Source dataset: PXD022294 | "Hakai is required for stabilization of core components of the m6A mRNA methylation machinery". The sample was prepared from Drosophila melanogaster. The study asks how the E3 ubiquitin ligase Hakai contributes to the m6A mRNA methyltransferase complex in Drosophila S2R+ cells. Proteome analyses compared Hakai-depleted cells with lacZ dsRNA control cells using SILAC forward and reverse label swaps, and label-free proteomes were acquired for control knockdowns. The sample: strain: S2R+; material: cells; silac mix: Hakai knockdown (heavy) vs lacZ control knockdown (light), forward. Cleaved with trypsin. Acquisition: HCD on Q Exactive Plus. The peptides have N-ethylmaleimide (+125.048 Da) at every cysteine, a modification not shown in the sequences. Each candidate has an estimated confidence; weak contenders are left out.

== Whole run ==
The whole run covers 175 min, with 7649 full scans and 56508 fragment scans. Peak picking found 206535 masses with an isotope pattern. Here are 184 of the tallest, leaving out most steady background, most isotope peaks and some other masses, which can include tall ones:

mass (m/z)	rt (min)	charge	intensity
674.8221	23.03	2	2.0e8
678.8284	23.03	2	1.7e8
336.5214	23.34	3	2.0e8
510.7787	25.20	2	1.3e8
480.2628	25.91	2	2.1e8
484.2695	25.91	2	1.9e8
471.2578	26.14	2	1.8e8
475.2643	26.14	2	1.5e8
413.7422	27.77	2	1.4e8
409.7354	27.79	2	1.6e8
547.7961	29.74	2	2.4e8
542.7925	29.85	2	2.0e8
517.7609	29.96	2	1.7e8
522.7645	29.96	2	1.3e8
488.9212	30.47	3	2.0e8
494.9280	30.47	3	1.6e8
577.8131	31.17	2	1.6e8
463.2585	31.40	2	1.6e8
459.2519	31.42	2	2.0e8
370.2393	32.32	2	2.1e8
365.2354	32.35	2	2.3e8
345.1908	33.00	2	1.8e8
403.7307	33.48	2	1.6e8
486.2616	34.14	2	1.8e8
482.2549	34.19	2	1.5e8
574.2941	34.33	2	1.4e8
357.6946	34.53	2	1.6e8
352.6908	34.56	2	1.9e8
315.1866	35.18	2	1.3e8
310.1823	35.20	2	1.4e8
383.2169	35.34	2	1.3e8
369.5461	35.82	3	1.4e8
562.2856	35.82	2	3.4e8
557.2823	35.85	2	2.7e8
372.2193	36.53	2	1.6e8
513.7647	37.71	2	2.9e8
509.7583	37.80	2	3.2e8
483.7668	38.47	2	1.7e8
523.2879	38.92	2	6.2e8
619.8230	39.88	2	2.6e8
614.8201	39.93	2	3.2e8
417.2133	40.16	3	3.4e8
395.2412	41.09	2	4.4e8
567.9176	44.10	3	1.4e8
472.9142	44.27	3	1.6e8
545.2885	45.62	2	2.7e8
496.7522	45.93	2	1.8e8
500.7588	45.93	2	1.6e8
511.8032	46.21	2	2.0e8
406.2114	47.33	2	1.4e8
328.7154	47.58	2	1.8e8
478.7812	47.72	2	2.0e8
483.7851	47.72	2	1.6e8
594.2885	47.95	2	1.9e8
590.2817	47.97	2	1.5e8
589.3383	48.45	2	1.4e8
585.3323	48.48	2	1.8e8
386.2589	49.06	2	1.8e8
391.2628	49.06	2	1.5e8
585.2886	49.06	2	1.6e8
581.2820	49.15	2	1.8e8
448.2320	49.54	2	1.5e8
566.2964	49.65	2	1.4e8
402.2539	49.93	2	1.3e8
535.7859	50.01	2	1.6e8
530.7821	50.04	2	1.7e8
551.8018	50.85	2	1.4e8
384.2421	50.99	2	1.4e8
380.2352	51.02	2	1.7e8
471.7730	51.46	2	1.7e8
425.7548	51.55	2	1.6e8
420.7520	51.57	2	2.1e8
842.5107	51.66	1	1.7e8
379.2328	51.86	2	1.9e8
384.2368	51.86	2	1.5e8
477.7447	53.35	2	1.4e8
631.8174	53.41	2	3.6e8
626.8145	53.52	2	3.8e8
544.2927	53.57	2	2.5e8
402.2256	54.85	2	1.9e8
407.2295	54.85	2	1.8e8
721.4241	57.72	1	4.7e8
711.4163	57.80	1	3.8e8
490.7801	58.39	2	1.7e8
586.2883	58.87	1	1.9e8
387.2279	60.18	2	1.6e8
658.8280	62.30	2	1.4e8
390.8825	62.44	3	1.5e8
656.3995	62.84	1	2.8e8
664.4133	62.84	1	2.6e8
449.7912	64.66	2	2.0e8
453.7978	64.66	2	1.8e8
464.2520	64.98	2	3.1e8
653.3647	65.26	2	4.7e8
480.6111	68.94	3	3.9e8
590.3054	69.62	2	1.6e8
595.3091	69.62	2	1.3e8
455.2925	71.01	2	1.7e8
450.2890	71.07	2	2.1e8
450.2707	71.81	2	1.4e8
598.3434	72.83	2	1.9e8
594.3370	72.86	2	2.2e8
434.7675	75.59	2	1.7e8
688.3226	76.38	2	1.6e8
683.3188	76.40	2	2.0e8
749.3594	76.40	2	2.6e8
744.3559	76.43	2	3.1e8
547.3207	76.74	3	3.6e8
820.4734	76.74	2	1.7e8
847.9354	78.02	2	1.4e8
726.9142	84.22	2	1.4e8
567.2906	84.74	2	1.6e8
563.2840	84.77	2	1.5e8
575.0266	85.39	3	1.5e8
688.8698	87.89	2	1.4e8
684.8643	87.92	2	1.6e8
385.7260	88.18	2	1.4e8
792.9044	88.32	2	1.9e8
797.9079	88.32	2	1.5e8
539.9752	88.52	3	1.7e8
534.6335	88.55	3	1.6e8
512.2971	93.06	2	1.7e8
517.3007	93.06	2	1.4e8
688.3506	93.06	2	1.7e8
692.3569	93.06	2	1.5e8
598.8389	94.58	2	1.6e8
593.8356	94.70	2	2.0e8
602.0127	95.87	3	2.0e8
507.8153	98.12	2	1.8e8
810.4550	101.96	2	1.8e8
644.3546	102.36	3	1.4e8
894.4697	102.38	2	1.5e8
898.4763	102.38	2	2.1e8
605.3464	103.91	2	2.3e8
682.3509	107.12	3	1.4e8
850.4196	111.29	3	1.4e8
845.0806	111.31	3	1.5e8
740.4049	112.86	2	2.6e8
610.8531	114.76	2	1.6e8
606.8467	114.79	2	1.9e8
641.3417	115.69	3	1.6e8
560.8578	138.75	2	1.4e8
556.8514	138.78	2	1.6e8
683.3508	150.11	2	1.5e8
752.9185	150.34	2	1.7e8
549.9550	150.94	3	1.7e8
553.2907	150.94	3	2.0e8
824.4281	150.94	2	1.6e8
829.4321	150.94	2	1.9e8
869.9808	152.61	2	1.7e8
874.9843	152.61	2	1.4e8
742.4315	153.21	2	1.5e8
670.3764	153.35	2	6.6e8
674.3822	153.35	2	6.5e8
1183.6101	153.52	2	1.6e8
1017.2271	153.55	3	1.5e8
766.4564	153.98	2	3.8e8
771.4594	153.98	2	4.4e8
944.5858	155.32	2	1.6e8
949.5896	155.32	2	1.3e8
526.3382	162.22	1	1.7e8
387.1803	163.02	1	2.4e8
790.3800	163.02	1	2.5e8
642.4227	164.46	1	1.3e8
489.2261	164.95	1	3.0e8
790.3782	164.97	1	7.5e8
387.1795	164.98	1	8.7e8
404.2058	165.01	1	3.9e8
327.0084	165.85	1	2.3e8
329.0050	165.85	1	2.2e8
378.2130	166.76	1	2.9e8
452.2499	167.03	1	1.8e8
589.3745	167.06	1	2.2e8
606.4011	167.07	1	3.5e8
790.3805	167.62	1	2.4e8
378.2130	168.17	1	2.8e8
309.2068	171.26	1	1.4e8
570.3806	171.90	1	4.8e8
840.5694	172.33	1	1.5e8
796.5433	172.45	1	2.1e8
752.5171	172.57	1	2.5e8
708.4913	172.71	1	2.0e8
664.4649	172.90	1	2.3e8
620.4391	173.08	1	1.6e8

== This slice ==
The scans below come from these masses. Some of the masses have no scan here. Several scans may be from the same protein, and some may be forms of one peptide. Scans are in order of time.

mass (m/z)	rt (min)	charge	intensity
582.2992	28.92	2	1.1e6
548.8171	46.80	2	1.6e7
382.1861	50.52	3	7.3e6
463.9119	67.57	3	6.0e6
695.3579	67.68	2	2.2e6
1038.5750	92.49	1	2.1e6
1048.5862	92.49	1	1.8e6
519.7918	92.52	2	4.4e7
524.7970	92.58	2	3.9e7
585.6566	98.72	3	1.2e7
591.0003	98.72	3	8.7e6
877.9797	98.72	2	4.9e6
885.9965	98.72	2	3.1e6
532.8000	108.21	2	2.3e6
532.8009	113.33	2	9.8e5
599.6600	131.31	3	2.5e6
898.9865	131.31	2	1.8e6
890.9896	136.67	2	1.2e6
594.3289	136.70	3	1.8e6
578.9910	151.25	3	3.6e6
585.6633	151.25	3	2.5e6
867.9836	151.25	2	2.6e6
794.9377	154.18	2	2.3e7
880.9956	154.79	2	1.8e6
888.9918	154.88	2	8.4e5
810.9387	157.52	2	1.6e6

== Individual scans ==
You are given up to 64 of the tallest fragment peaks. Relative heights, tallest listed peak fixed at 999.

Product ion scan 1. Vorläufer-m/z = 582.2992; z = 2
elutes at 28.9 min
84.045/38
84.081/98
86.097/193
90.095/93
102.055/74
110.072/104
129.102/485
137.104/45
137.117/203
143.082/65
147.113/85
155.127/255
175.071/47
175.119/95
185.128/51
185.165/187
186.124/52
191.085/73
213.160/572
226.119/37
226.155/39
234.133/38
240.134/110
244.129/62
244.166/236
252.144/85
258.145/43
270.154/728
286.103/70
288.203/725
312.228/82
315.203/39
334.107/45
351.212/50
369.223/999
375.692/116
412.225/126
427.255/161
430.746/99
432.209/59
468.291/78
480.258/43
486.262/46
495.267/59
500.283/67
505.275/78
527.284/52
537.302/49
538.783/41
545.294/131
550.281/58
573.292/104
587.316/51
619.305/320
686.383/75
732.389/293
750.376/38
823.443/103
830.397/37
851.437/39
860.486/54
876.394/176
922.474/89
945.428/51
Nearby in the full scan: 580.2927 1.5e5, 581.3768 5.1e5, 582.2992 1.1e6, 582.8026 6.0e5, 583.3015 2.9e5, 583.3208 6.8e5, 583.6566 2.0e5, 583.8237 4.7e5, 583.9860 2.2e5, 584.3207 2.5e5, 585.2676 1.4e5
Marked peaks: y1 at 175.119, y2 at 288.203, y5 at 619.305, y6 at 732.389, y7 at 860.486, y7++ at 430.746, y8++ at 495.267, y9++ at 538.783, b2 at 175.071, b4 at 432.209, b5 at 545.294, b8 at 876.394, y8-H2O++ at 486.262, b3-H2O at 286.103, b5-H2O at 527.284, precursor-H2O++ at 573.292, imm. E-H2O at 84.045, imm. K-NH3 at 84.081, imm. L/I at 86.097, imm. E at 102.055
Candidate peptides:
  SSEKISEDLR, 99%

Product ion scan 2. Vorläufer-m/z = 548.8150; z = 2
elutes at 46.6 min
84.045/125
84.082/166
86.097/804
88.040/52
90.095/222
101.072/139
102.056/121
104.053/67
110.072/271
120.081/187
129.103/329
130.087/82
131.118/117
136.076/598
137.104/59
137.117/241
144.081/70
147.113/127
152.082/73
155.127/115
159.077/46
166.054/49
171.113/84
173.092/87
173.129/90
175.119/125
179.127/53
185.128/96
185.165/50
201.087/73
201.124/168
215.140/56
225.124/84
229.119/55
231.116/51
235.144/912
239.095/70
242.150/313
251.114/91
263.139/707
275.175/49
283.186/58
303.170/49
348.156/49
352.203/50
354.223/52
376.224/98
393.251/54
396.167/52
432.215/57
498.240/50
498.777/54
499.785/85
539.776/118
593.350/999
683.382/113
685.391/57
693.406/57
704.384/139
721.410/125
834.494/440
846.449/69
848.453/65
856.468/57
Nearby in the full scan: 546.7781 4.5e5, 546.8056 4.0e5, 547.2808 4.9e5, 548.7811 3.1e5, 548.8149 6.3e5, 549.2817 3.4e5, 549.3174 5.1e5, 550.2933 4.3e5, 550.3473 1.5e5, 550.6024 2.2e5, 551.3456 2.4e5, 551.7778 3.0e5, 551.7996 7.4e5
Marked peaks: y1 at 155.127, y3 at 283.186, y4 at 354.223, y7 at 593.350, y8 at 721.410, y9 at 834.494, b2 at 263.139, b3 at 376.224, y1-H2O at 137.117, y8-NH3 at 704.384, a2 at 235.144, internal-LQ at 242.150, imm. Q-NH3 at 84.045, imm. L/I at 86.097, imm. Q at 101.072, imm. Y at 136.076
Candidate peptides:
  YVLQPAAAGAK[+8.0142], 99%

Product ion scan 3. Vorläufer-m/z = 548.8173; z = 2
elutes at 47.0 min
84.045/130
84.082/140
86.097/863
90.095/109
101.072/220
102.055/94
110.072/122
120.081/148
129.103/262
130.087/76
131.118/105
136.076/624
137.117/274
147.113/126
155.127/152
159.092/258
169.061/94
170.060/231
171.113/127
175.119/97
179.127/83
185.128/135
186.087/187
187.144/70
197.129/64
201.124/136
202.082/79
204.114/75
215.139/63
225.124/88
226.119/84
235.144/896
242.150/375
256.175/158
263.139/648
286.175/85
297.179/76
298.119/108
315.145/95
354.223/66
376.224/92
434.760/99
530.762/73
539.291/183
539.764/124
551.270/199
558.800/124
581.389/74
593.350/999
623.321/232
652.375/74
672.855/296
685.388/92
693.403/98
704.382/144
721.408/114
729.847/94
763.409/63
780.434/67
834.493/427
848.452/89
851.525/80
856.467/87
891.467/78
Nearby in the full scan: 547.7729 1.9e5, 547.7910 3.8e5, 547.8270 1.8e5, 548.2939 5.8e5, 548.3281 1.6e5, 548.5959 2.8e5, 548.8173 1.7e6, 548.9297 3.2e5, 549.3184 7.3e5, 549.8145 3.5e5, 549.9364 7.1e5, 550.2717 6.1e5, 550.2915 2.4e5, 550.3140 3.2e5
The same precursor as scan 2 and at about the same time. Shared peaks include that scan's b2, b3, y1, y4, y7, y8 and y9.
Marked peaks: y1 at 155.127, y4 at 354.223, y7 at 593.350, y7++ at 297.179, y8 at 721.408, y9 at 834.493, b2 at 263.139, b3 at 376.224, y1-H2O at 137.117, y8-NH3 at 704.382, a2 at 235.144, internal-QP at 226.119, internal-LQ at 242.150, imm. Q-NH3 at 84.045, imm. L/I at 86.097, imm. Q at 101.072, imm. Y at 136.076
Candidate peptides:
  YVLQPAAAGAK[+8.0142], 99%

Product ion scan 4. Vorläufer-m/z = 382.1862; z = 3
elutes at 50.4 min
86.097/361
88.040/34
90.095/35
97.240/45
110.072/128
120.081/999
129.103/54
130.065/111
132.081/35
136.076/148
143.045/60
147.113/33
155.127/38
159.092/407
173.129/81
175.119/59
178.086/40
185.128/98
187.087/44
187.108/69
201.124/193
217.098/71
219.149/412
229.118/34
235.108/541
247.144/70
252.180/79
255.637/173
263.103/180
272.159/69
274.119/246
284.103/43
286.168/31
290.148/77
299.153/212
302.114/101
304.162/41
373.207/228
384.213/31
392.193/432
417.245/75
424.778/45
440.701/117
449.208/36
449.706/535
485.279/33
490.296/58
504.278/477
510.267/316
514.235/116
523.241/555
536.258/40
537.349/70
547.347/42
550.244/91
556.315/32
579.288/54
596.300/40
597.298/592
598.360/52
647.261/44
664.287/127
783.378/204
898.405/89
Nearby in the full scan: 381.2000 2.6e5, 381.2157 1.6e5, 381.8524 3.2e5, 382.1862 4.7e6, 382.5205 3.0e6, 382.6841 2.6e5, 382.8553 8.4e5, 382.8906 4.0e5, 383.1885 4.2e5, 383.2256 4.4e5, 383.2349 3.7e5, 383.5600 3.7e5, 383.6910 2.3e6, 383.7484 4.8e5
Marked peaks: y1 at 185.128, y2 at 272.159, y3 at 373.207, y3++ at 187.108, y4 at 510.267, y4++ at 255.637, y5 at 597.298, y5++ at 299.153, y6 at 783.378, y6++ at 392.193, y7 at 898.405, y7++ at 449.706, y8++ at 523.241, b2 at 247.144, y5-H2O at 579.288, y5-H2O++ at 290.148, y7-H2O++ at 440.701, y8-H2O++ at 514.235, a2 at 219.149, internal-FD-CO at 235.108, internal-FD at 263.103, internal-WS at 274.119, internal-DW at 302.114, imm. D at 88.040, imm. H at 110.072, imm. F at 120.081, imm. W at 159.092
Candidate peptides:
  VFDWSHTSR[+10.0083], 99%

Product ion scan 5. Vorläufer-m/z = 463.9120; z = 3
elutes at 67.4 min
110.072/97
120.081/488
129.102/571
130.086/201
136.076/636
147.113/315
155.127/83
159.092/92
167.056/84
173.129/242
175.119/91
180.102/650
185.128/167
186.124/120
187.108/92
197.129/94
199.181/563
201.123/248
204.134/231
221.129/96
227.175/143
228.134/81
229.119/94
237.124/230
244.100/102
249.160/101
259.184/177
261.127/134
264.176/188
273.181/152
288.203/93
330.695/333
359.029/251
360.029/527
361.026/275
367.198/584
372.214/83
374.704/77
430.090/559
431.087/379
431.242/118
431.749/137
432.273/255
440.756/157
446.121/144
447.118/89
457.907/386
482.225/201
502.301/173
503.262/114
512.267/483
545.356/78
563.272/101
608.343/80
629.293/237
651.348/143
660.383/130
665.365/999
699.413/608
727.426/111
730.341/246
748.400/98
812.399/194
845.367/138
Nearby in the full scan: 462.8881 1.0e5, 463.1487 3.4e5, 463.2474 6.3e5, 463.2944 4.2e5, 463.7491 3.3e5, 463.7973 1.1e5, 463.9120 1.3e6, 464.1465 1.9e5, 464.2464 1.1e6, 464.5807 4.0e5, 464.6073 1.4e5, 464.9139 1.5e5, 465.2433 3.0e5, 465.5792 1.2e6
Marked peaks: y1 at 147.113, y2 at 204.134, y3 at 367.198, y4 at 482.225, y5 at 629.293, y6 at 730.341, y7 at 845.367, b3 at 432.273, b4 at 545.356, b4++ at 273.181, b5 at 660.383, b5++ at 330.695, b8++ at 512.267, y1-H2O at 129.102, y1-NH3 at 130.086, y2-H2O at 186.124, y2-NH3 at 187.108, b4-H2O++ at 264.176, b6-H2O++ at 372.214, b8-H2O++ at 503.262, precursor-H2O+++ at 457.907, imm. F at 120.081, imm. Y at 136.076
Candidate peptides:
  RFKLDTFDYGK, 99%

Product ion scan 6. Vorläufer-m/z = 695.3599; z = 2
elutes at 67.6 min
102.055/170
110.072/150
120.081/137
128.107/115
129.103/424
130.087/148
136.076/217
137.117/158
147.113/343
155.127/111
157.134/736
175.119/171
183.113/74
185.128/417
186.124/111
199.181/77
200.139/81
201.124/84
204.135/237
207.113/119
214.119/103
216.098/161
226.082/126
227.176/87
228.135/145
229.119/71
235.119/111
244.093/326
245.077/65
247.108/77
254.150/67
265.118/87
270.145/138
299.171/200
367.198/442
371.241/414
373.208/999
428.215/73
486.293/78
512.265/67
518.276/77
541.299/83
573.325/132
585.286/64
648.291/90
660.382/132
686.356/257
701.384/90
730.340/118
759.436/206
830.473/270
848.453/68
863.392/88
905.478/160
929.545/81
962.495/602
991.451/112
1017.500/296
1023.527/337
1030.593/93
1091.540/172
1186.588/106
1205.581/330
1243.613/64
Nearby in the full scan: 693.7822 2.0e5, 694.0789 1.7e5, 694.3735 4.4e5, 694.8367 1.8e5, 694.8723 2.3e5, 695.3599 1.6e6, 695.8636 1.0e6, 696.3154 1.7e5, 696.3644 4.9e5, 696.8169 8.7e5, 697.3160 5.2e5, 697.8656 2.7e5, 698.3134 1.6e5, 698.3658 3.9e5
Same neutral mass as scan 5, at another charge and at about the same time. Shared peaks include that scan's b5, b8++, y1, y2, y3 and y6.
Marked peaks: y1 at 147.113, y2 at 204.135, y3 at 367.198, y6 at 730.340, b5 at 660.382, b8 at 1023.527, b8++ at 512.265, b9 at 1186.588, b10 at 1243.613, y1-H2O at 129.103, y1-NH3 at 130.087, y2-H2O at 186.124, b9-NH3++ at 585.286, precursor-H2O++ at 686.356, imm. F at 120.081, imm. Y at 136.076
Candidate peptides:
  RFKLDTFDYGK, 90%

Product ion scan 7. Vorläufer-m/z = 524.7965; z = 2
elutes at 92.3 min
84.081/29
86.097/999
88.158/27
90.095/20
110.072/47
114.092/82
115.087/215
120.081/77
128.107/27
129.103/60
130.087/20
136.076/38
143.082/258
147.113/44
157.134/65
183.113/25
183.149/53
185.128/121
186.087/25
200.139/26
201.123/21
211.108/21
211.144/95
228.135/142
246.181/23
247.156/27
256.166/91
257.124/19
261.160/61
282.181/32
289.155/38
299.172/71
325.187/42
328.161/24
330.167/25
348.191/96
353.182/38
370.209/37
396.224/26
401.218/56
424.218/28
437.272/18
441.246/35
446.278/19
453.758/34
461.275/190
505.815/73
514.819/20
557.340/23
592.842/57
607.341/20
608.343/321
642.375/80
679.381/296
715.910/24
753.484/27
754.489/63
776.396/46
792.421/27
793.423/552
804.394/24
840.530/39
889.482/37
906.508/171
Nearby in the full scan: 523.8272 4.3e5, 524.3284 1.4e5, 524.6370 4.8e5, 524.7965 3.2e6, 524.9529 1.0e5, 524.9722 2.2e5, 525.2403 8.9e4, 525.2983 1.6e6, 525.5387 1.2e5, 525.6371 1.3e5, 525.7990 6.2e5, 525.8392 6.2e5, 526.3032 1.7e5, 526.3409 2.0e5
Marked peaks: y1 at 185.128, y2 at 348.191, y3 at 461.275, y4 at 608.343, y5 at 679.381, y6 at 793.423, y7 at 906.508, y7++ at 453.758, b2 at 143.082, b3 at 256.166, b4 at 370.209, b5 at 441.246, y6-NH3 at 776.396, y7-NH3 at 889.482, b4-NH3 at 353.182, b5-NH3 at 424.218, a2 at 115.087, internal-NA at 186.087, internal-LN-CO at 200.139, internal-LN at 228.135, internal-FL at 261.160, internal-ALN at 299.172, imm. L/I at 86.097, imm. F at 120.081, imm. Y at 136.076
Candidate peptides:
  AALNAFLYR[+10.0083], 99%

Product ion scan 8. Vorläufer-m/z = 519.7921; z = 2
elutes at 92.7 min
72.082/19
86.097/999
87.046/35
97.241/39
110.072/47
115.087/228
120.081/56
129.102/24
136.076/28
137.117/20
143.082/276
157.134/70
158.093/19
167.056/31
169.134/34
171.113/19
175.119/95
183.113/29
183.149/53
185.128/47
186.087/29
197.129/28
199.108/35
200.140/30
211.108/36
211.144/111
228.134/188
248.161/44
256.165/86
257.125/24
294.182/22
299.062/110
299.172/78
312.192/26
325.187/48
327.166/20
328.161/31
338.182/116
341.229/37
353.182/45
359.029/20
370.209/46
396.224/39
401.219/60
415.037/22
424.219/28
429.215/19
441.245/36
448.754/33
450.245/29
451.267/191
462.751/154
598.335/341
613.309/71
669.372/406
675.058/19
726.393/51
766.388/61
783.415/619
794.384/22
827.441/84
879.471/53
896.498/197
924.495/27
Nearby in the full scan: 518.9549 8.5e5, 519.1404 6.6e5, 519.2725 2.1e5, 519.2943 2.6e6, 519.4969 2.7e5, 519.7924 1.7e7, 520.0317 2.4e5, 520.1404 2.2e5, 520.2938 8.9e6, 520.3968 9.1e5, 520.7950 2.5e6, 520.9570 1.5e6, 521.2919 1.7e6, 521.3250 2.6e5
Compared with scan 7, the neutral mass is about 10.01 Da lighter. The peaks in common include scan 7's b2, b3, b4 and b5. Shifted by that mass: that scan's y1 to 175.119, y2 to 338.182, y3 to 451.267, y4 to 598.335, y5 to 669.372.
Marked peaks: y1 at 175.119, y2 at 338.182, y3 at 451.267, y4 at 598.335, y5 at 669.372, y6 at 783.415, y7 at 896.498, y7++ at 448.754, b2 at 143.082, b3 at 256.165, b4 at 370.209, b5 at 441.245, y1-NH3 at 158.093, y6-NH3 at 766.388, y7-NH3 at 879.471, b4-NH3 at 353.182, b5-NH3 at 424.219, a2 at 115.087, internal-AL-CO at 157.134, internal-AL at 185.128, internal-NA at 186.087, internal-LN-CO at 200.140, internal-LN at 228.134, internal-ALN at 299.172, imm. L/I at 86.097, imm. F at 120.081, imm. Y at 136.076
Candidate peptides:
  AALNAFLYR, 99%

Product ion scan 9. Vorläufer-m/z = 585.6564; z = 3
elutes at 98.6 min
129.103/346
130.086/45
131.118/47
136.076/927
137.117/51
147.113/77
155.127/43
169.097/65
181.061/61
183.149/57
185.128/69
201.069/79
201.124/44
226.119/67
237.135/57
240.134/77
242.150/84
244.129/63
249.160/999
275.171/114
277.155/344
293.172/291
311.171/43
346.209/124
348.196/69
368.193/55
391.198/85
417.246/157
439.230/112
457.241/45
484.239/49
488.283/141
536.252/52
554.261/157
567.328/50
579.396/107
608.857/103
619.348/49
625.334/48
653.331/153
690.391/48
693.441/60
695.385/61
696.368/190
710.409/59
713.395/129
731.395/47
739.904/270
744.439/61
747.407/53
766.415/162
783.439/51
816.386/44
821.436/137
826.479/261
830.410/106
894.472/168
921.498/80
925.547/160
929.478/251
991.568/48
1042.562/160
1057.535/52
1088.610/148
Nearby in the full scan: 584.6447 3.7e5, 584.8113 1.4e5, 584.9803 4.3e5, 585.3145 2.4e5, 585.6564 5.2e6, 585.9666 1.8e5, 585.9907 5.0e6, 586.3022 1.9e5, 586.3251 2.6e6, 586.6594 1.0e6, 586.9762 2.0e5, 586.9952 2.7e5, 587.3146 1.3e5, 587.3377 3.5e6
Marked peaks: y1 at 147.113, y3 at 275.171, y4 at 346.209, y5 at 417.246, y6 at 488.283, y7++ at 293.172, y8 at 713.395, y9 at 826.479, y10 at 925.547, y11 at 1088.610, y12++ at 608.857, y14++ at 739.904, y15++ at 821.436, b2 at 277.155, b6 at 830.410, b7 at 929.478, b8 at 1042.562, y1-H2O at 129.103, y1-NH3 at 130.086, y2-NH3 at 201.124, y8-NH3 at 696.368, y14-NH3++ at 731.395, b10-H2O++ at 625.334, a2 at 249.160, internal-PA at 169.097, internal-QP at 226.119, internal-PAA at 240.134, internal-LQ at 242.150, internal-DK at 244.129, internal-PAAA at 311.171, internal-QPAA at 368.193, internal-FDK at 391.198, internal-PAAAGA at 439.230, internal-YFDK at 554.261, imm. Y at 136.076
Candidate peptides:
  LYFDKYVLQPAAAGAK, 99%

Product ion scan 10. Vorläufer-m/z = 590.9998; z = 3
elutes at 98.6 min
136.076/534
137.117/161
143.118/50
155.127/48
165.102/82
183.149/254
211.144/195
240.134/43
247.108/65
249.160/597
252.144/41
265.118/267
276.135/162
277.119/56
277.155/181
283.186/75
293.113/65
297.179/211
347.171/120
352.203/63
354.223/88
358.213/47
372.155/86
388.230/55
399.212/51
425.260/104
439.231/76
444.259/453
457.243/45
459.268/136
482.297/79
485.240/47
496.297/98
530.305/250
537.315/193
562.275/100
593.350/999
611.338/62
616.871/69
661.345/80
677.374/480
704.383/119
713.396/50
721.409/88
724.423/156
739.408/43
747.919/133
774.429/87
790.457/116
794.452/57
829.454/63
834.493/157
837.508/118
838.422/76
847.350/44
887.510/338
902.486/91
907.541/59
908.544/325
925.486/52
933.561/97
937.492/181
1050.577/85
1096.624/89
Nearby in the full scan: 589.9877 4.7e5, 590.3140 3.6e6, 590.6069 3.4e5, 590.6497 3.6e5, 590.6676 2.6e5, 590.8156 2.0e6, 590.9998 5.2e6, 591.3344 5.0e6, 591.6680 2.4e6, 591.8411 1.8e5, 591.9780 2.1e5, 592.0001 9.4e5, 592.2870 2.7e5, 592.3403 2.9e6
Compared with scan 9, the neutral mass is about 16.03 Da heavier. The peaks in common include that scan's b2. Moved by the same mass, divided by the ion's charge: that scan's y12++ to 616.871, y14++ to 747.919, y15++ to 829.454.
Marked peaks: y1 at 155.127, y3 at 283.186, y4 at 354.223, y5 at 425.260, y6 at 496.297, y7 at 593.350, y7++ at 297.179, y8 at 721.409, y9 at 834.493, y10 at 933.561, y11 at 1096.624, y12++ at 616.871, y14++ at 747.919, y15++ at 829.454, b2 at 277.155, b6 at 838.422, b7 at 937.492, b8 at 1050.577, y1-H2O at 137.117, y8-NH3 at 704.383, y14-NH3++ at 739.408, a2 at 249.160, internal-PAA at 240.134, internal-DK[+8.0142] at 252.144, internal-FDK[+8.0142] at 399.212, internal-PAAAGA at 439.231, internal-YFDK[+8.0142] at 562.275, imm. Y at 136.076
Candidate peptides:
  LYFDK[+8.0142]YVLQPAAAGAK[+8.0142], 99%

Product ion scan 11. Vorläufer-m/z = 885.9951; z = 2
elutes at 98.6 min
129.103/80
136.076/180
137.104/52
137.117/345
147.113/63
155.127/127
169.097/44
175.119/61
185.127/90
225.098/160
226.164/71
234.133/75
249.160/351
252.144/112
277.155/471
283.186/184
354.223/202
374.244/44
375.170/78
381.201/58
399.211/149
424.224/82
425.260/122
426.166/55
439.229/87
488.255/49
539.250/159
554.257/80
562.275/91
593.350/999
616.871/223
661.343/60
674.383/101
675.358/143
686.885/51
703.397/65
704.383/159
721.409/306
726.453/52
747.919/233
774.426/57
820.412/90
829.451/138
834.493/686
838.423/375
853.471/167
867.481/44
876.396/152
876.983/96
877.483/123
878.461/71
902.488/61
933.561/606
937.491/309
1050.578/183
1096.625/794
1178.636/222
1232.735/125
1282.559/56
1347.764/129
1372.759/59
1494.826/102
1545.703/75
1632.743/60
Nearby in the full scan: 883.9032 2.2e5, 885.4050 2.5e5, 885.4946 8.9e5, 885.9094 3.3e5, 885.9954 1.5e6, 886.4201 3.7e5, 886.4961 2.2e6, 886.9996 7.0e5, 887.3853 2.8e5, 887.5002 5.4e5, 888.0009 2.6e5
The same neutral mass as scan 10, at another charge and at about the same time. Recurring here: that scan's y7, y8, y9, y10, y11, y12++, y14++ and y15++.
Marked peaks: y1 at 155.127, y2 at 226.164, y3 at 283.186, y4 at 354.223, y5 at 425.260, y7 at 593.350, y8 at 721.409, y9 at 834.493, y10 at 933.561, y11 at 1096.625, y12 at 1232.735, y12++ at 616.871, y13 at 1347.764, y13++ at 674.383, y14 at 1494.826, y14++ at 747.919, y15++ at 829.451, b2 at 277.155, b3 at 424.224, b4 at 539.250, b5 at 675.358, b6 at 838.423, b7 at 937.491, b8 at 1050.578, b9 at 1178.636, y1-H2O at 137.117, y8-NH3 at 704.383, b6-H2O at 820.412, a2 at 249.160, precursor-H2O++ at 876.983, precursor-NH3++ at 877.483, internal-PA at 169.097, internal-DK[+8.0142] at 252.144, internal-FDK[+8.0142] at 399.211, internal-YFD at 426.166, internal-PAAAGA at 439.229, internal-YFDK[+8.0142] at 562.275, imm. Y at 136.076
Candidate peptides:
  LYFDK[+8.0142]YVLQPAAAGAK[+8.0142], 99%

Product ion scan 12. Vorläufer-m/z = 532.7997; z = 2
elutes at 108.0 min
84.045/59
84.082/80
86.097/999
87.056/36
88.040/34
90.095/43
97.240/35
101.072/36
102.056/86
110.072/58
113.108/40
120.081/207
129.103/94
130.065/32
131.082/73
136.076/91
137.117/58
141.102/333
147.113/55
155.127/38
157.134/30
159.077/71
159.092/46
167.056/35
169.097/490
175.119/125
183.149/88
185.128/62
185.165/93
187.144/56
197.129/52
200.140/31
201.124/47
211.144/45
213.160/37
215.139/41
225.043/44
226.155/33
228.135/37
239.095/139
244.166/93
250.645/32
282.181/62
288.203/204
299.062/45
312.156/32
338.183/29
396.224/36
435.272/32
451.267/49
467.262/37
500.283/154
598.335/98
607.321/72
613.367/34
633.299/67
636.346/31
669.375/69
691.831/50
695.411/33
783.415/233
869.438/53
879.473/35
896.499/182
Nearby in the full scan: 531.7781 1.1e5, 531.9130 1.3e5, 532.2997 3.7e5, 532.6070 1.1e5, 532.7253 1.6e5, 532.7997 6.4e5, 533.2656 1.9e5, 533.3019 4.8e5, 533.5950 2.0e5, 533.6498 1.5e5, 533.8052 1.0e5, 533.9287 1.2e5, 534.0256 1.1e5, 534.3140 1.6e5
Against scan 8, this peptide measures about 26.02 Da heavier. Recurring here: scan 8's y1, y2, y3, y4, y5, y6 and y7. Moved by the same mass: scan 8's b2 to 169.097, b3 to 282.181, b4 to 396.224, b5 to 467.262.
Marked peaks: y1 at 175.119, y2 at 338.183, y3 at 451.267, y4 at 598.335, y5 at 669.375, y6 at 783.415, y7 at 896.499, b2 at 169.097, b3 at 282.181, b4 at 396.224, b5 at 467.262, y7-NH3 at 879.473, a2 at 141.102, internal-AL-CO at 157.134, internal-AL at 185.128, internal-LN-CO at 200.140, internal-LN at 228.135, imm. L/I at 86.097, imm. N at 87.056, imm. F at 120.081, imm. Y at 136.076
Candidate peptides:
  [+26.0157]-AALNAFLYR, 80%
  something unlisted, 20%

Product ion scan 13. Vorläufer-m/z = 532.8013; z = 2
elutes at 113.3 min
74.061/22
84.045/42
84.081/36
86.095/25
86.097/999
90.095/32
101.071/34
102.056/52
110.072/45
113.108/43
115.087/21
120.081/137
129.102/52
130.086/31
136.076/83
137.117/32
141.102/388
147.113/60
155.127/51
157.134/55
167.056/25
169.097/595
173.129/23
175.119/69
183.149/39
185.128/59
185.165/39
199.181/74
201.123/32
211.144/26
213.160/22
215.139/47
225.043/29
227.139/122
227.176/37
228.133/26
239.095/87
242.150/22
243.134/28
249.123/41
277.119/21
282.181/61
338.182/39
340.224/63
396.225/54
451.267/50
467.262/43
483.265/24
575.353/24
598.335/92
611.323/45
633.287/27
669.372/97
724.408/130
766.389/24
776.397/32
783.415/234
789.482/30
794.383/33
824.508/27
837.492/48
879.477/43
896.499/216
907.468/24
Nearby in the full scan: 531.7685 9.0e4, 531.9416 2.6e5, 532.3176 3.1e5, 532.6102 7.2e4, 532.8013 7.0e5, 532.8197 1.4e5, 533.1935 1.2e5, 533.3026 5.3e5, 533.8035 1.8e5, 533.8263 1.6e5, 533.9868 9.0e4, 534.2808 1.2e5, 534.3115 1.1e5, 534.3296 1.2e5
Compared with scan 8, the neutral mass is about 26.02 Da heavier. The peaks in common include scan 8's y1, y2, y3, y4, y5, y6 and y7. Shifted by that mass: scan 8's b2 to 169.097, b3 to 282.181, b4 to 396.225, b5 to 467.262.
Marked peaks: y1 at 175.119, y2 at 338.182, y3 at 451.267, y4 at 598.335, y5 at 669.372, y6 at 783.415, y7 at 896.499, b2 at 169.097, b3 at 282.181, b4 at 396.225, b5 at 467.262, y6-NH3 at 766.389, y7-NH3 at 879.477, a2 at 141.102, internal-AL-CO at 157.134, internal-AL at 185.128, internal-LN at 228.133, imm. L/I at 86.097, imm. F at 120.081, imm. Y at 136.076
Candidate peptides:
  [+26.0157]-AALNAFLYR, 85%
  something unlisted, 15%

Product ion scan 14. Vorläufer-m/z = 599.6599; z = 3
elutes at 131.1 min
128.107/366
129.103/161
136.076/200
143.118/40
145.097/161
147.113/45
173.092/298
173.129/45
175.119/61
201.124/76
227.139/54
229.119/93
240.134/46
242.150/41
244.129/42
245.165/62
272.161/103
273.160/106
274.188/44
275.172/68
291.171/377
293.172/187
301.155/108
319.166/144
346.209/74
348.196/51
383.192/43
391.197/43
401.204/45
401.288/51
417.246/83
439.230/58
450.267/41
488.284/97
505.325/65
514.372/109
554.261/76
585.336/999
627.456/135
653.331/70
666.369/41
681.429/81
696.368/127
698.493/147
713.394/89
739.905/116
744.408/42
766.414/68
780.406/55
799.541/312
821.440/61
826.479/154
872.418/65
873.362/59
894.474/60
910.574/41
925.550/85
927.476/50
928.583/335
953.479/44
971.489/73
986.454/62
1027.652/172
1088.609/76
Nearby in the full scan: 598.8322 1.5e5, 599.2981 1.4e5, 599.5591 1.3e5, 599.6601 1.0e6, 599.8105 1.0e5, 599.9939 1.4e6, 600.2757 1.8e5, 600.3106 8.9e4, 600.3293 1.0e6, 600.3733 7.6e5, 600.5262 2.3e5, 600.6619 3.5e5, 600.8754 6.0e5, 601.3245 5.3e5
Against scan 9, the neutral mass is about 42.01 Da heavier. The peaks in common include scan 9's y6, y7++, y8, y9, y10, y11, y14++ and y15++. Moved by the same mass: that scan's b2 to 319.166, b6 to 872.418, b7 to 971.489.
Marked peaks: y1 at 147.113, y3 at 275.172, y4 at 346.209, y5 at 417.246, y6 at 488.284, y7 at 585.336, y7++ at 293.172, y8 at 713.394, y9 at 826.479, y10 at 925.550, y11 at 1088.609, y13++ at 666.369, y14++ at 739.905, y15++ at 821.440, b2 at 319.166, b6 at 872.418, b7 at 971.489, y1-H2O at 129.103, y2-NH3 at 201.124, y8-NH3 at 696.368, b2-H2O at 301.155, b7-H2O at 953.479, a1 at 128.107, a2 at 291.171, internal-PAA at 240.134, internal-LQ at 242.150, internal-DK at 244.129, internal-FDK at 391.197, internal-PAAAGA at 439.230, internal-YFDK at 554.261, imm. Y at 136.076
Candidate peptides:
  [+42.0106]-LYFDKYVLQPAAAGAK, 85%
  something unlisted, 15%

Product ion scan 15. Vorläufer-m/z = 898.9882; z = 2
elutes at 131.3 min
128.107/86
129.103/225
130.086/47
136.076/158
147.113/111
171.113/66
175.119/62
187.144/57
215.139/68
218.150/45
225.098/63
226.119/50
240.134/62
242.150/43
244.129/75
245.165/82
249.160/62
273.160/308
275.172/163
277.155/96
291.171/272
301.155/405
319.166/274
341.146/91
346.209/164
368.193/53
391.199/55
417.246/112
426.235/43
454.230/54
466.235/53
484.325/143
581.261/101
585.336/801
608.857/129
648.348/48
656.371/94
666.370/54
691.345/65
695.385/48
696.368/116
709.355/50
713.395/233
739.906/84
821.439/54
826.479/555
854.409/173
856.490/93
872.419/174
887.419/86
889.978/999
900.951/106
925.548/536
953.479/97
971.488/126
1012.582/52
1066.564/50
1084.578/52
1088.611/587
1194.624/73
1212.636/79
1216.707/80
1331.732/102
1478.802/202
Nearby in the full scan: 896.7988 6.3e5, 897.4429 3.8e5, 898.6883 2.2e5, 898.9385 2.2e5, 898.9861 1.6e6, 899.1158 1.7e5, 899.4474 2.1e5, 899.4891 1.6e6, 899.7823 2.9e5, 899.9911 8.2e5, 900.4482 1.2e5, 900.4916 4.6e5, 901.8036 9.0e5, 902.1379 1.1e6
The same neutral mass as scan 14, in a different charge state and at about the same time. Recurring here: scan 14's y7, y8, y9, y10, y11, y13++, y14++ and y15++.
Marked peaks: y1 at 147.113, y2 at 218.150, y3 at 275.172, y4 at 346.209, y5 at 417.246, y7 at 585.336, y8 at 713.395, y9 at 826.479, y10 at 925.548, y11 at 1088.611, y12 at 1216.707, y12++ at 608.857, y13 at 1331.732, y13++ at 666.370, y14 at 1478.802, y14++ at 739.906, y15++ at 821.439, b2 at 319.166, b3 at 466.235, b4 at 581.261, b5 at 709.355, b6 at 872.419, b7 at 971.488, b8 at 1084.578, b9 at 1212.636, y1-H2O at 129.103, y1-NH3 at 130.086, y8-NH3 at 696.368, b2-H2O at 301.155, b5-H2O at 691.345, b6-H2O at 854.409, b7-H2O at 953.479, b8-H2O at 1066.564, b9-H2O at 1194.624, a1 at 128.107, a2 at 291.171, precursor-H2O++ at 889.978, internal-QP at 226.119, internal-PAA at 240.134, internal-LQ at 242.150, internal-DK at 244.129, internal-QPAA at 368.193, internal-FDK at 391.199, imm. Y at 136.076
Candidate peptides:
  [+42.0106]-LYFDKYVLQPAAAGAK, 85%
  something unlisted, 15%

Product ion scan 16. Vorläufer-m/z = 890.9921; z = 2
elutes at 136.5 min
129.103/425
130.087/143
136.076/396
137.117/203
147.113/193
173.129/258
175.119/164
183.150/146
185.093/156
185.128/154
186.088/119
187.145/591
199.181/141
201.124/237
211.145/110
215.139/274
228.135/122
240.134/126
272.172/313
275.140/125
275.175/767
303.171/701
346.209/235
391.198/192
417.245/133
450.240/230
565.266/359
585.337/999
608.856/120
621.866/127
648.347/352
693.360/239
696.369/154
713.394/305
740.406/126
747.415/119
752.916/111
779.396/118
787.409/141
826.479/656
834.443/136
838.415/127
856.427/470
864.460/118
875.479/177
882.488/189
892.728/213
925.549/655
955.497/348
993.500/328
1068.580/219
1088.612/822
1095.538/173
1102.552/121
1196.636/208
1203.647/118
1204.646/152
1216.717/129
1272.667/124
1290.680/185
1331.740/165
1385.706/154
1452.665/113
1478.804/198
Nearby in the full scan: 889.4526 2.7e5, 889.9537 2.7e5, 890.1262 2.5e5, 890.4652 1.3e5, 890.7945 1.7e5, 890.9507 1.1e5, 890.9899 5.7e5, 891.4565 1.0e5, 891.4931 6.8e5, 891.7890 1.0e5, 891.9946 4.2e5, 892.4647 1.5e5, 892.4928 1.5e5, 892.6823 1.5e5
Relative to scan 9, this peptide measures about 26.02 Da heavier. Shared peaks include that scan's y3, y4, y5, y8, y9, y10, y11 and y12++. Shifted by that mass: that scan's b2 to 303.171, b6 to 856.427, b7 to 955.497, b8 to 1068.580.
Marked peaks: y1 at 147.113, y3 at 275.175, y4 at 346.209, y5 at 417.245, y7 at 585.337, y8 at 713.394, y9 at 826.479, y10 at 925.549, y11 at 1088.612, y12 at 1216.717, y12++ at 608.856, y13 at 1331.740, y14 at 1478.804, b2 at 303.171, b3 at 450.240, b4 at 565.266, b5 at 693.360, b6 at 856.427, b7 at 955.497, b8 at 1068.580, b9 at 1196.636, y1-H2O at 129.103, y1-NH3 at 130.087, y2-NH3 at 201.124, y8-NH3 at 696.369, b6-H2O at 838.415, internal-PAA at 240.134, internal-FDK at 391.198, imm. Y at 136.076
Candidate peptides:
  [+26.0157]-LYFDKYVLQPAAAGAK, 85%
  something unlisted, 15%

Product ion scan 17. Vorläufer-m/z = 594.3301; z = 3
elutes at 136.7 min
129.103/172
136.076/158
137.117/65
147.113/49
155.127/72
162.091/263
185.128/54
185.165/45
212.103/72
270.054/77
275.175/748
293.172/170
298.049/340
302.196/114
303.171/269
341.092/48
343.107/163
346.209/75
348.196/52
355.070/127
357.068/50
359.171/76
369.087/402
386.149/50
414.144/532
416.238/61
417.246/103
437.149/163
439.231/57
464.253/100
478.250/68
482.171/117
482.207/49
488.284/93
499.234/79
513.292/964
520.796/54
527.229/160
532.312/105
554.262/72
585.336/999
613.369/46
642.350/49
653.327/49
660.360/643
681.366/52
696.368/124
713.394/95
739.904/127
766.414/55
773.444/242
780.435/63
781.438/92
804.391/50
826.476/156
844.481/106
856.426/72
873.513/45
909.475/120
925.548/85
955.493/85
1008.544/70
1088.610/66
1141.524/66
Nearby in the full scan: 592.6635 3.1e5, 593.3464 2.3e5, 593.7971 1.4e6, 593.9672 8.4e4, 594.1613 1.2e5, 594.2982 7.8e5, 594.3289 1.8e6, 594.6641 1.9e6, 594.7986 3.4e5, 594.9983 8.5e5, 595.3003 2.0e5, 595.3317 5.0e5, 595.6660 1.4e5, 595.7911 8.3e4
Same neutral mass as scan 16, at another charge and at about the same time. The peaks in common include scan 16's y1, y4, y5, y7, y8, y9, y10 and y11.
Marked peaks: y1 at 147.113, y4 at 346.209, y5 at 417.246, y6 at 488.284, y7 at 585.336, y7++ at 293.172, y8 at 713.394, y9 at 826.476, y10 at 925.548, y11 at 1088.610, y14++ at 739.904, b2 at 303.171, b6 at 856.426, b7 at 955.493, b7++ at 478.250, y1-H2O at 129.103, y8-NH3 at 696.368, internal-PAAAGA at 439.231, internal-YFDK at 554.262, imm. Y at 136.076
Candidate peptides:
  [+26.0157]-LYFDKYVLQPAAAGAK, 80%
  something unlisted, 20%

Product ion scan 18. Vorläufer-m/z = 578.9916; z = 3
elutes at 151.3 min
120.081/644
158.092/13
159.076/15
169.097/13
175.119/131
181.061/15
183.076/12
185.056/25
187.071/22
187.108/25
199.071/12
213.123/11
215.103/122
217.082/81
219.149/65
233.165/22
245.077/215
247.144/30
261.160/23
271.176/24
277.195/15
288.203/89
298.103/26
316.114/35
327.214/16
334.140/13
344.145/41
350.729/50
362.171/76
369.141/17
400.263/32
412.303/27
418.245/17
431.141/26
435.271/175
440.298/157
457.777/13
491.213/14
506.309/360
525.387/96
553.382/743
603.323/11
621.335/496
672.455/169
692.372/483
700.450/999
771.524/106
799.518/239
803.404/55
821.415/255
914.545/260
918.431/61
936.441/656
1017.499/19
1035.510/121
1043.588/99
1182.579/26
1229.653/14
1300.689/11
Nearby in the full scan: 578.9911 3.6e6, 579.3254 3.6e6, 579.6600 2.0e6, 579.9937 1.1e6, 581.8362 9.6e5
Marked peaks: y1 at 175.119, y2 at 288.203, y3 at 435.271, y4 at 506.309, y5 at 621.335, y6 at 692.372, y7 at 821.415, y8 at 936.441, y9 at 1035.510, y10 at 1182.579, b3 at 327.214, b4 at 440.298, b5 at 553.382, b5++ at 277.195, b6 at 700.450, b6++ at 350.729, b7 at 799.518, b7++ at 400.263, b8 at 914.545, b8++ at 457.777, b9 at 1043.588, b11 at 1229.653, b12 at 1300.689, y1-NH3 at 158.092, y2-NH3 at 271.176, y3-NH3 at 418.245, y5-H2O at 603.323, y7-H2O at 803.404, y8-H2O at 918.431, y9-H2O at 1017.499, a4 at 412.303, a5 at 525.387, a6 at 672.455, a7 at 771.524, internal-AD-CO at 159.076, internal-AD at 187.071, internal-VD-CO at 187.108, internal-VD at 215.103, internal-DE-CO at 217.082, internal-FV-CO at 219.149, internal-LF-CO at 233.165, internal-DE at 245.077, internal-FV at 247.144, internal-LF at 261.160, internal-DEA-H2O at 298.103, internal-DEA at 316.114, internal-DAF at 334.140, internal-VDE at 344.145, internal-FVD at 362.171, internal-DEAD at 431.141, internal-FVDE at 491.213, imm. F at 120.081
Candidate peptides:
  RGLLLFVDEADAFLR, 99%

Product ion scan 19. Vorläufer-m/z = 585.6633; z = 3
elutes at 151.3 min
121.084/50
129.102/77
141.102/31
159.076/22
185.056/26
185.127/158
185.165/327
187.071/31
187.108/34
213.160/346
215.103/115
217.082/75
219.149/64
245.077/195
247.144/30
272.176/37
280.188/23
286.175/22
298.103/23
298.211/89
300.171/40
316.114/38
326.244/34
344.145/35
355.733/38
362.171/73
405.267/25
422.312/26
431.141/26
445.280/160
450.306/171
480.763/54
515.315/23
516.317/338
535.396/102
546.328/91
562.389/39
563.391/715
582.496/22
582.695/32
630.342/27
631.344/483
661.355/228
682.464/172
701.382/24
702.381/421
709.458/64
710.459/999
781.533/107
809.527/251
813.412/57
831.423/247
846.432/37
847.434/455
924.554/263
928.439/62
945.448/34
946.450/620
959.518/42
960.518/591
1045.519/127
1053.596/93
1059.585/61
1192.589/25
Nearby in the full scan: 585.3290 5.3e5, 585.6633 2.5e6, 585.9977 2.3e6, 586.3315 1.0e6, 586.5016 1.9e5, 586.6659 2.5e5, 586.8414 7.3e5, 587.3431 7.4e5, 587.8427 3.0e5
Marked peaks: y1 at 185.127, y2 at 298.211, y3 at 445.280, y4 at 516.317, y5 at 631.344, y6 at 702.381, y7 at 831.423, y8 at 946.450, y9 at 1045.519, y10 at 1192.589, b4 at 450.306, b5 at 563.391, b6 at 710.459, b6++ at 355.733, b7 at 809.527, b7++ at 405.267, b8 at 924.554, b9 at 1053.596, y7-H2O at 813.412, y8-H2O at 928.439, a4 at 422.312, a5 at 535.396, a6 at 682.464, a7 at 781.533, internal-AD-CO at 159.076, internal-AD at 187.071, internal-VD-CO at 187.108, internal-VD at 215.103, internal-DE-CO at 217.082, internal-FV-CO at 219.149, internal-DE at 245.077, internal-FV at 247.144, internal-DEA-H2O at 298.103, internal-DEA at 316.114, internal-VDE at 344.145, internal-FVD at 362.171, internal-DEAD at 431.141
Candidate peptides:
  R[+10.0083]GLLLFVDEADAFLR[+10.0083], 99%

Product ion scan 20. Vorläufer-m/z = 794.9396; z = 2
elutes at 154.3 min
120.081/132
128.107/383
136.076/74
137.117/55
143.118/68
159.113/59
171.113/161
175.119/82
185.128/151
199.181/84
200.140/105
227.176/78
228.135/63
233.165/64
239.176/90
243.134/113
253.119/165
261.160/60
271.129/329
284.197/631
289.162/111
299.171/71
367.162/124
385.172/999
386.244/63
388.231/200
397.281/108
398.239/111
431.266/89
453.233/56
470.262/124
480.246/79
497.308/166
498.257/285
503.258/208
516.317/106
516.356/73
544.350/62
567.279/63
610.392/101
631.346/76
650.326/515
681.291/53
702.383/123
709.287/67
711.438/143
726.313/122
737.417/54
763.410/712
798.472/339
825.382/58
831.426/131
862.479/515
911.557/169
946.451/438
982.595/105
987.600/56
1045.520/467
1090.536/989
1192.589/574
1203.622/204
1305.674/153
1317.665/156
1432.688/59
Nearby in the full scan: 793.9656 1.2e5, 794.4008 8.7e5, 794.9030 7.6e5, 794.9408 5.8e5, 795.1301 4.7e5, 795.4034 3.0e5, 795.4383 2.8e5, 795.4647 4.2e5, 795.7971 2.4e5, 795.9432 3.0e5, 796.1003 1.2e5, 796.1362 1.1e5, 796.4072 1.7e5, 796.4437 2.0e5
Relative to scan 19, the neutral mass is about 166.10 Da lighter. The peaks in common include scan 19's y1, y4, y5, y6, y7, y8, y9 and y10. Shifted by that mass: that scan's b4 to 284.197 (b3 here), b5 to 397.281 (b4 here), b6 to 544.350 (b5 here).
Marked peaks: y1 at 185.128, y4 at 516.317, y5 at 631.346, y6 at 702.383, y7 at 831.426, y8 at 946.451, y9 at 1045.520, y10 at 1192.589, y11 at 1305.674, b2 at 171.113, b3 at 284.197, b4 at 397.281, b5 at 544.350, a2 at 143.118, a5 at 516.356, imm. F at 120.081
Candidate peptides:
  GLLLFVDEADAFLR[+10.0083], 99%

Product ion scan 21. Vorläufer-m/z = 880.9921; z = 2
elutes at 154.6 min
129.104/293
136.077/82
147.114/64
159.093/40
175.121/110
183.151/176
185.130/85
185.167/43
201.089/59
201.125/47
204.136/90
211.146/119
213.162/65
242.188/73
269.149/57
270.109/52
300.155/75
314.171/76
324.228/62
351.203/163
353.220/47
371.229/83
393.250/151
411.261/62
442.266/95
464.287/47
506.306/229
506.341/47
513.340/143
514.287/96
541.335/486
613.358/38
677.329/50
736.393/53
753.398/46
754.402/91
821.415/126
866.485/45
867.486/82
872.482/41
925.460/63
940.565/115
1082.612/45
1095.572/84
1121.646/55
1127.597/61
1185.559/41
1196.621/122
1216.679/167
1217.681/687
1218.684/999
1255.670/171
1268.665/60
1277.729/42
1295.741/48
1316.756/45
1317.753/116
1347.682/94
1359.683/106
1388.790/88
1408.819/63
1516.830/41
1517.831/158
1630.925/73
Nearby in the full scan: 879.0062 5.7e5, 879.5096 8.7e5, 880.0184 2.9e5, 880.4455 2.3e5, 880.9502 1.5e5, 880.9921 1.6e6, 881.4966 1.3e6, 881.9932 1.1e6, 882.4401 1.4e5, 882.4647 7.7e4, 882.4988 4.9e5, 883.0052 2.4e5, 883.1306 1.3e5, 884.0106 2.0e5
Marked peaks: none made
Candidate peptides: unassigned

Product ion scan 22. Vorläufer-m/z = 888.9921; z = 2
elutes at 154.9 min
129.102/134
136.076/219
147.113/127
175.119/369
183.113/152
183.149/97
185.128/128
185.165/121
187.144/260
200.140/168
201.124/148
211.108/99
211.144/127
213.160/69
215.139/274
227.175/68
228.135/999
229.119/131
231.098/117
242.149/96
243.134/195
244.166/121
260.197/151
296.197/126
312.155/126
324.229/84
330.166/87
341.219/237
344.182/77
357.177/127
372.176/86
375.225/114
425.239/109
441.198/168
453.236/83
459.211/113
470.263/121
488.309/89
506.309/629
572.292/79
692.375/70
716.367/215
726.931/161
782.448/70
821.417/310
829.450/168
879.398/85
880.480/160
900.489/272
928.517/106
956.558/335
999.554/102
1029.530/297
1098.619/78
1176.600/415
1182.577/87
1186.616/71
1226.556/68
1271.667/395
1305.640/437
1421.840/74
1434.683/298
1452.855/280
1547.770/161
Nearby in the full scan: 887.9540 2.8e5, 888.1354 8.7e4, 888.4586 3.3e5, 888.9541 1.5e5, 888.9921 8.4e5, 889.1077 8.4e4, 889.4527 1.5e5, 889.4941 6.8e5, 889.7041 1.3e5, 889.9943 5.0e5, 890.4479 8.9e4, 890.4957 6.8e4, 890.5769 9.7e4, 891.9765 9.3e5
Marked peaks: y1 at 175.119, y4 at 506.309, y6 at 692.375, y7 at 821.417, y10 at 1182.577, b8 at 956.558, b11 at 1271.667, precursor-NH3++ at 880.480
Candidate peptides:
  [+42.0106]-RGLLLFVDEADAFLR, 30%
  something unlisted, 70%

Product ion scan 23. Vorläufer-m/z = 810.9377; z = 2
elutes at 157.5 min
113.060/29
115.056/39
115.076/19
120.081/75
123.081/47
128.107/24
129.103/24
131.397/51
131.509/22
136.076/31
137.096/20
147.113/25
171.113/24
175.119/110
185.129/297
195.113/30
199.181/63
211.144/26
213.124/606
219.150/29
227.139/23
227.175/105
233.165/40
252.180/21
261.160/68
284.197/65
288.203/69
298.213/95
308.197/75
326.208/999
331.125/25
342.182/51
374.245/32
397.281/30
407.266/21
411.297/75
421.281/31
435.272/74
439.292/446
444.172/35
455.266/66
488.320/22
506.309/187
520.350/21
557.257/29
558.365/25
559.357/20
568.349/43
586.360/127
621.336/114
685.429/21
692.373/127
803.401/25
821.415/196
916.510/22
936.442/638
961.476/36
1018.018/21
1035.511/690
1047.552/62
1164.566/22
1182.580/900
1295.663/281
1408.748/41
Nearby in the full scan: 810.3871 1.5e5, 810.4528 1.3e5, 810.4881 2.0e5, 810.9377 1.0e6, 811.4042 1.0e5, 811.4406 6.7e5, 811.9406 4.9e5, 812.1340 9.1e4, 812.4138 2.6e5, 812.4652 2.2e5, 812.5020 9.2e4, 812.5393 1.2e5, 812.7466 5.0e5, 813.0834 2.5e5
Compared with scan 18, this peptide measures about 114.09 Da lighter. Shared peaks include that scan's y3, y4, y5, y6, y7, y8, y9 and y10. Shifted by that mass: scan 18's b3 to 213.124 (b2 here), b4 to 326.208 (b3 here), b5 to 439.292 (b4 here), b6 to 586.360 (b5 here), b7 to 685.429 (b6 here).
Marked peaks: y1 at 175.119, y2 at 288.203, y3 at 435.272, y4 at 506.309, y5 at 621.336, y6 at 692.373, y7 at 821.415, y8 at 936.442, y9 at 1035.511, y10 at 1182.580, y11 at 1295.663, y12 at 1408.748, b2 at 213.124, b3 at 326.208, b4 at 439.292, b5 at 586.360, b6 at 685.429, y7-H2O at 803.401, y10-H2O at 1164.566, b2-H2O at 195.113, b3-H2O at 308.197, b4-H2O at 421.281, b5-H2O at 568.349, a2 at 185.129, a3 at 298.213, a4 at 411.297, a5 at 558.365, internal-LL-CO at 199.181, internal-LL at 227.175, internal-LF-CO at 233.165, internal-LF at 261.160, internal-LLF at 374.245, imm. F at 120.081
Candidate peptides:
  [+42.0106]-GLLLFVDEADAFLR, 80%
  something unlisted, 20%

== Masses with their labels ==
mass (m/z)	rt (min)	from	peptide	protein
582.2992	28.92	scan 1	SSEKISEDLR	bor
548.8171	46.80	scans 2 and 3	YVLQPAAAGAK[+8.0142]	bor
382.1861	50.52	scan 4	VFDWSHTSR[+10.0083]	bor
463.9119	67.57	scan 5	RFKLDTFDYGK	bor
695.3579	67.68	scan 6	RFKLDTFDYGK	bor
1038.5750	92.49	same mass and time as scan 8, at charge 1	AALNAFLYR	bor
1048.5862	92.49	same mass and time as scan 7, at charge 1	AALNAFLYR[+10.0083]	bor
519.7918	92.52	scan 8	AALNAFLYR	bor
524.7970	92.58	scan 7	AALNAFLYR[+10.0083]	bor
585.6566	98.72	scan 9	LYFDKYVLQPAAAGAK	bor
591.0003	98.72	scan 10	LYFDK[+8.0142]YVLQPAAAGAK[+8.0142]	bor
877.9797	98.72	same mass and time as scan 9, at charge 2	LYFDKYVLQPAAAGAK	bor
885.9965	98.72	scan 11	LYFDK[+8.0142]YVLQPAAAGAK[+8.0142]	bor
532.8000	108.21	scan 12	[+26.0157]-AALNAFLYR (uncertain)	bor, if the peptide is right
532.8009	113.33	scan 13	[+26.0157]-AALNAFLYR	bor
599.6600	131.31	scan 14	[+42.0106]-LYFDKYVLQPAAAGAK	bor
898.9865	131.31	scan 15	[+42.0106]-LYFDKYVLQPAAAGAK	bor
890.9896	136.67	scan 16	[+26.0157]-LYFDKYVLQPAAAGAK	bor
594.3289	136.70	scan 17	[+26.0157]-LYFDKYVLQPAAAGAK (uncertain)	bor, if the peptide is right
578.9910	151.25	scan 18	RGLLLFVDEADAFLR	bor
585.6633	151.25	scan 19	R[+10.0083]GLLLFVDEADAFLR[+10.0083]	bor
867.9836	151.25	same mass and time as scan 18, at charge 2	RGLLLFVDEADAFLR	bor
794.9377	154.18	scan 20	GLLLFVDEADAFLR[+10.0083]	bor
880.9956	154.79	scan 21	unassigned	-
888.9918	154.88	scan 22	[+42.0106]-RGLLLFVDEADAFLR (only a guess)	bor, if the peptide is right
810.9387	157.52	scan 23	[+42.0106]-GLLLFVDEADAFLR (uncertain)	bor, if the peptide is right

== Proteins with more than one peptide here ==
- Scans 1, 2, 3, 4, 5, 6, 7, 8, 9, 10, 11, 13, 14, 15, 16, 18, 19 and 20: 8 peptides of ATPase family AAA domain-containing protein 3A homolog (bor, Q9VEX6). These scans cover residues 401-424, 427-445 and 493-519 of its 604 residues. Scans 12, 17, 22 and 23 may belong here too.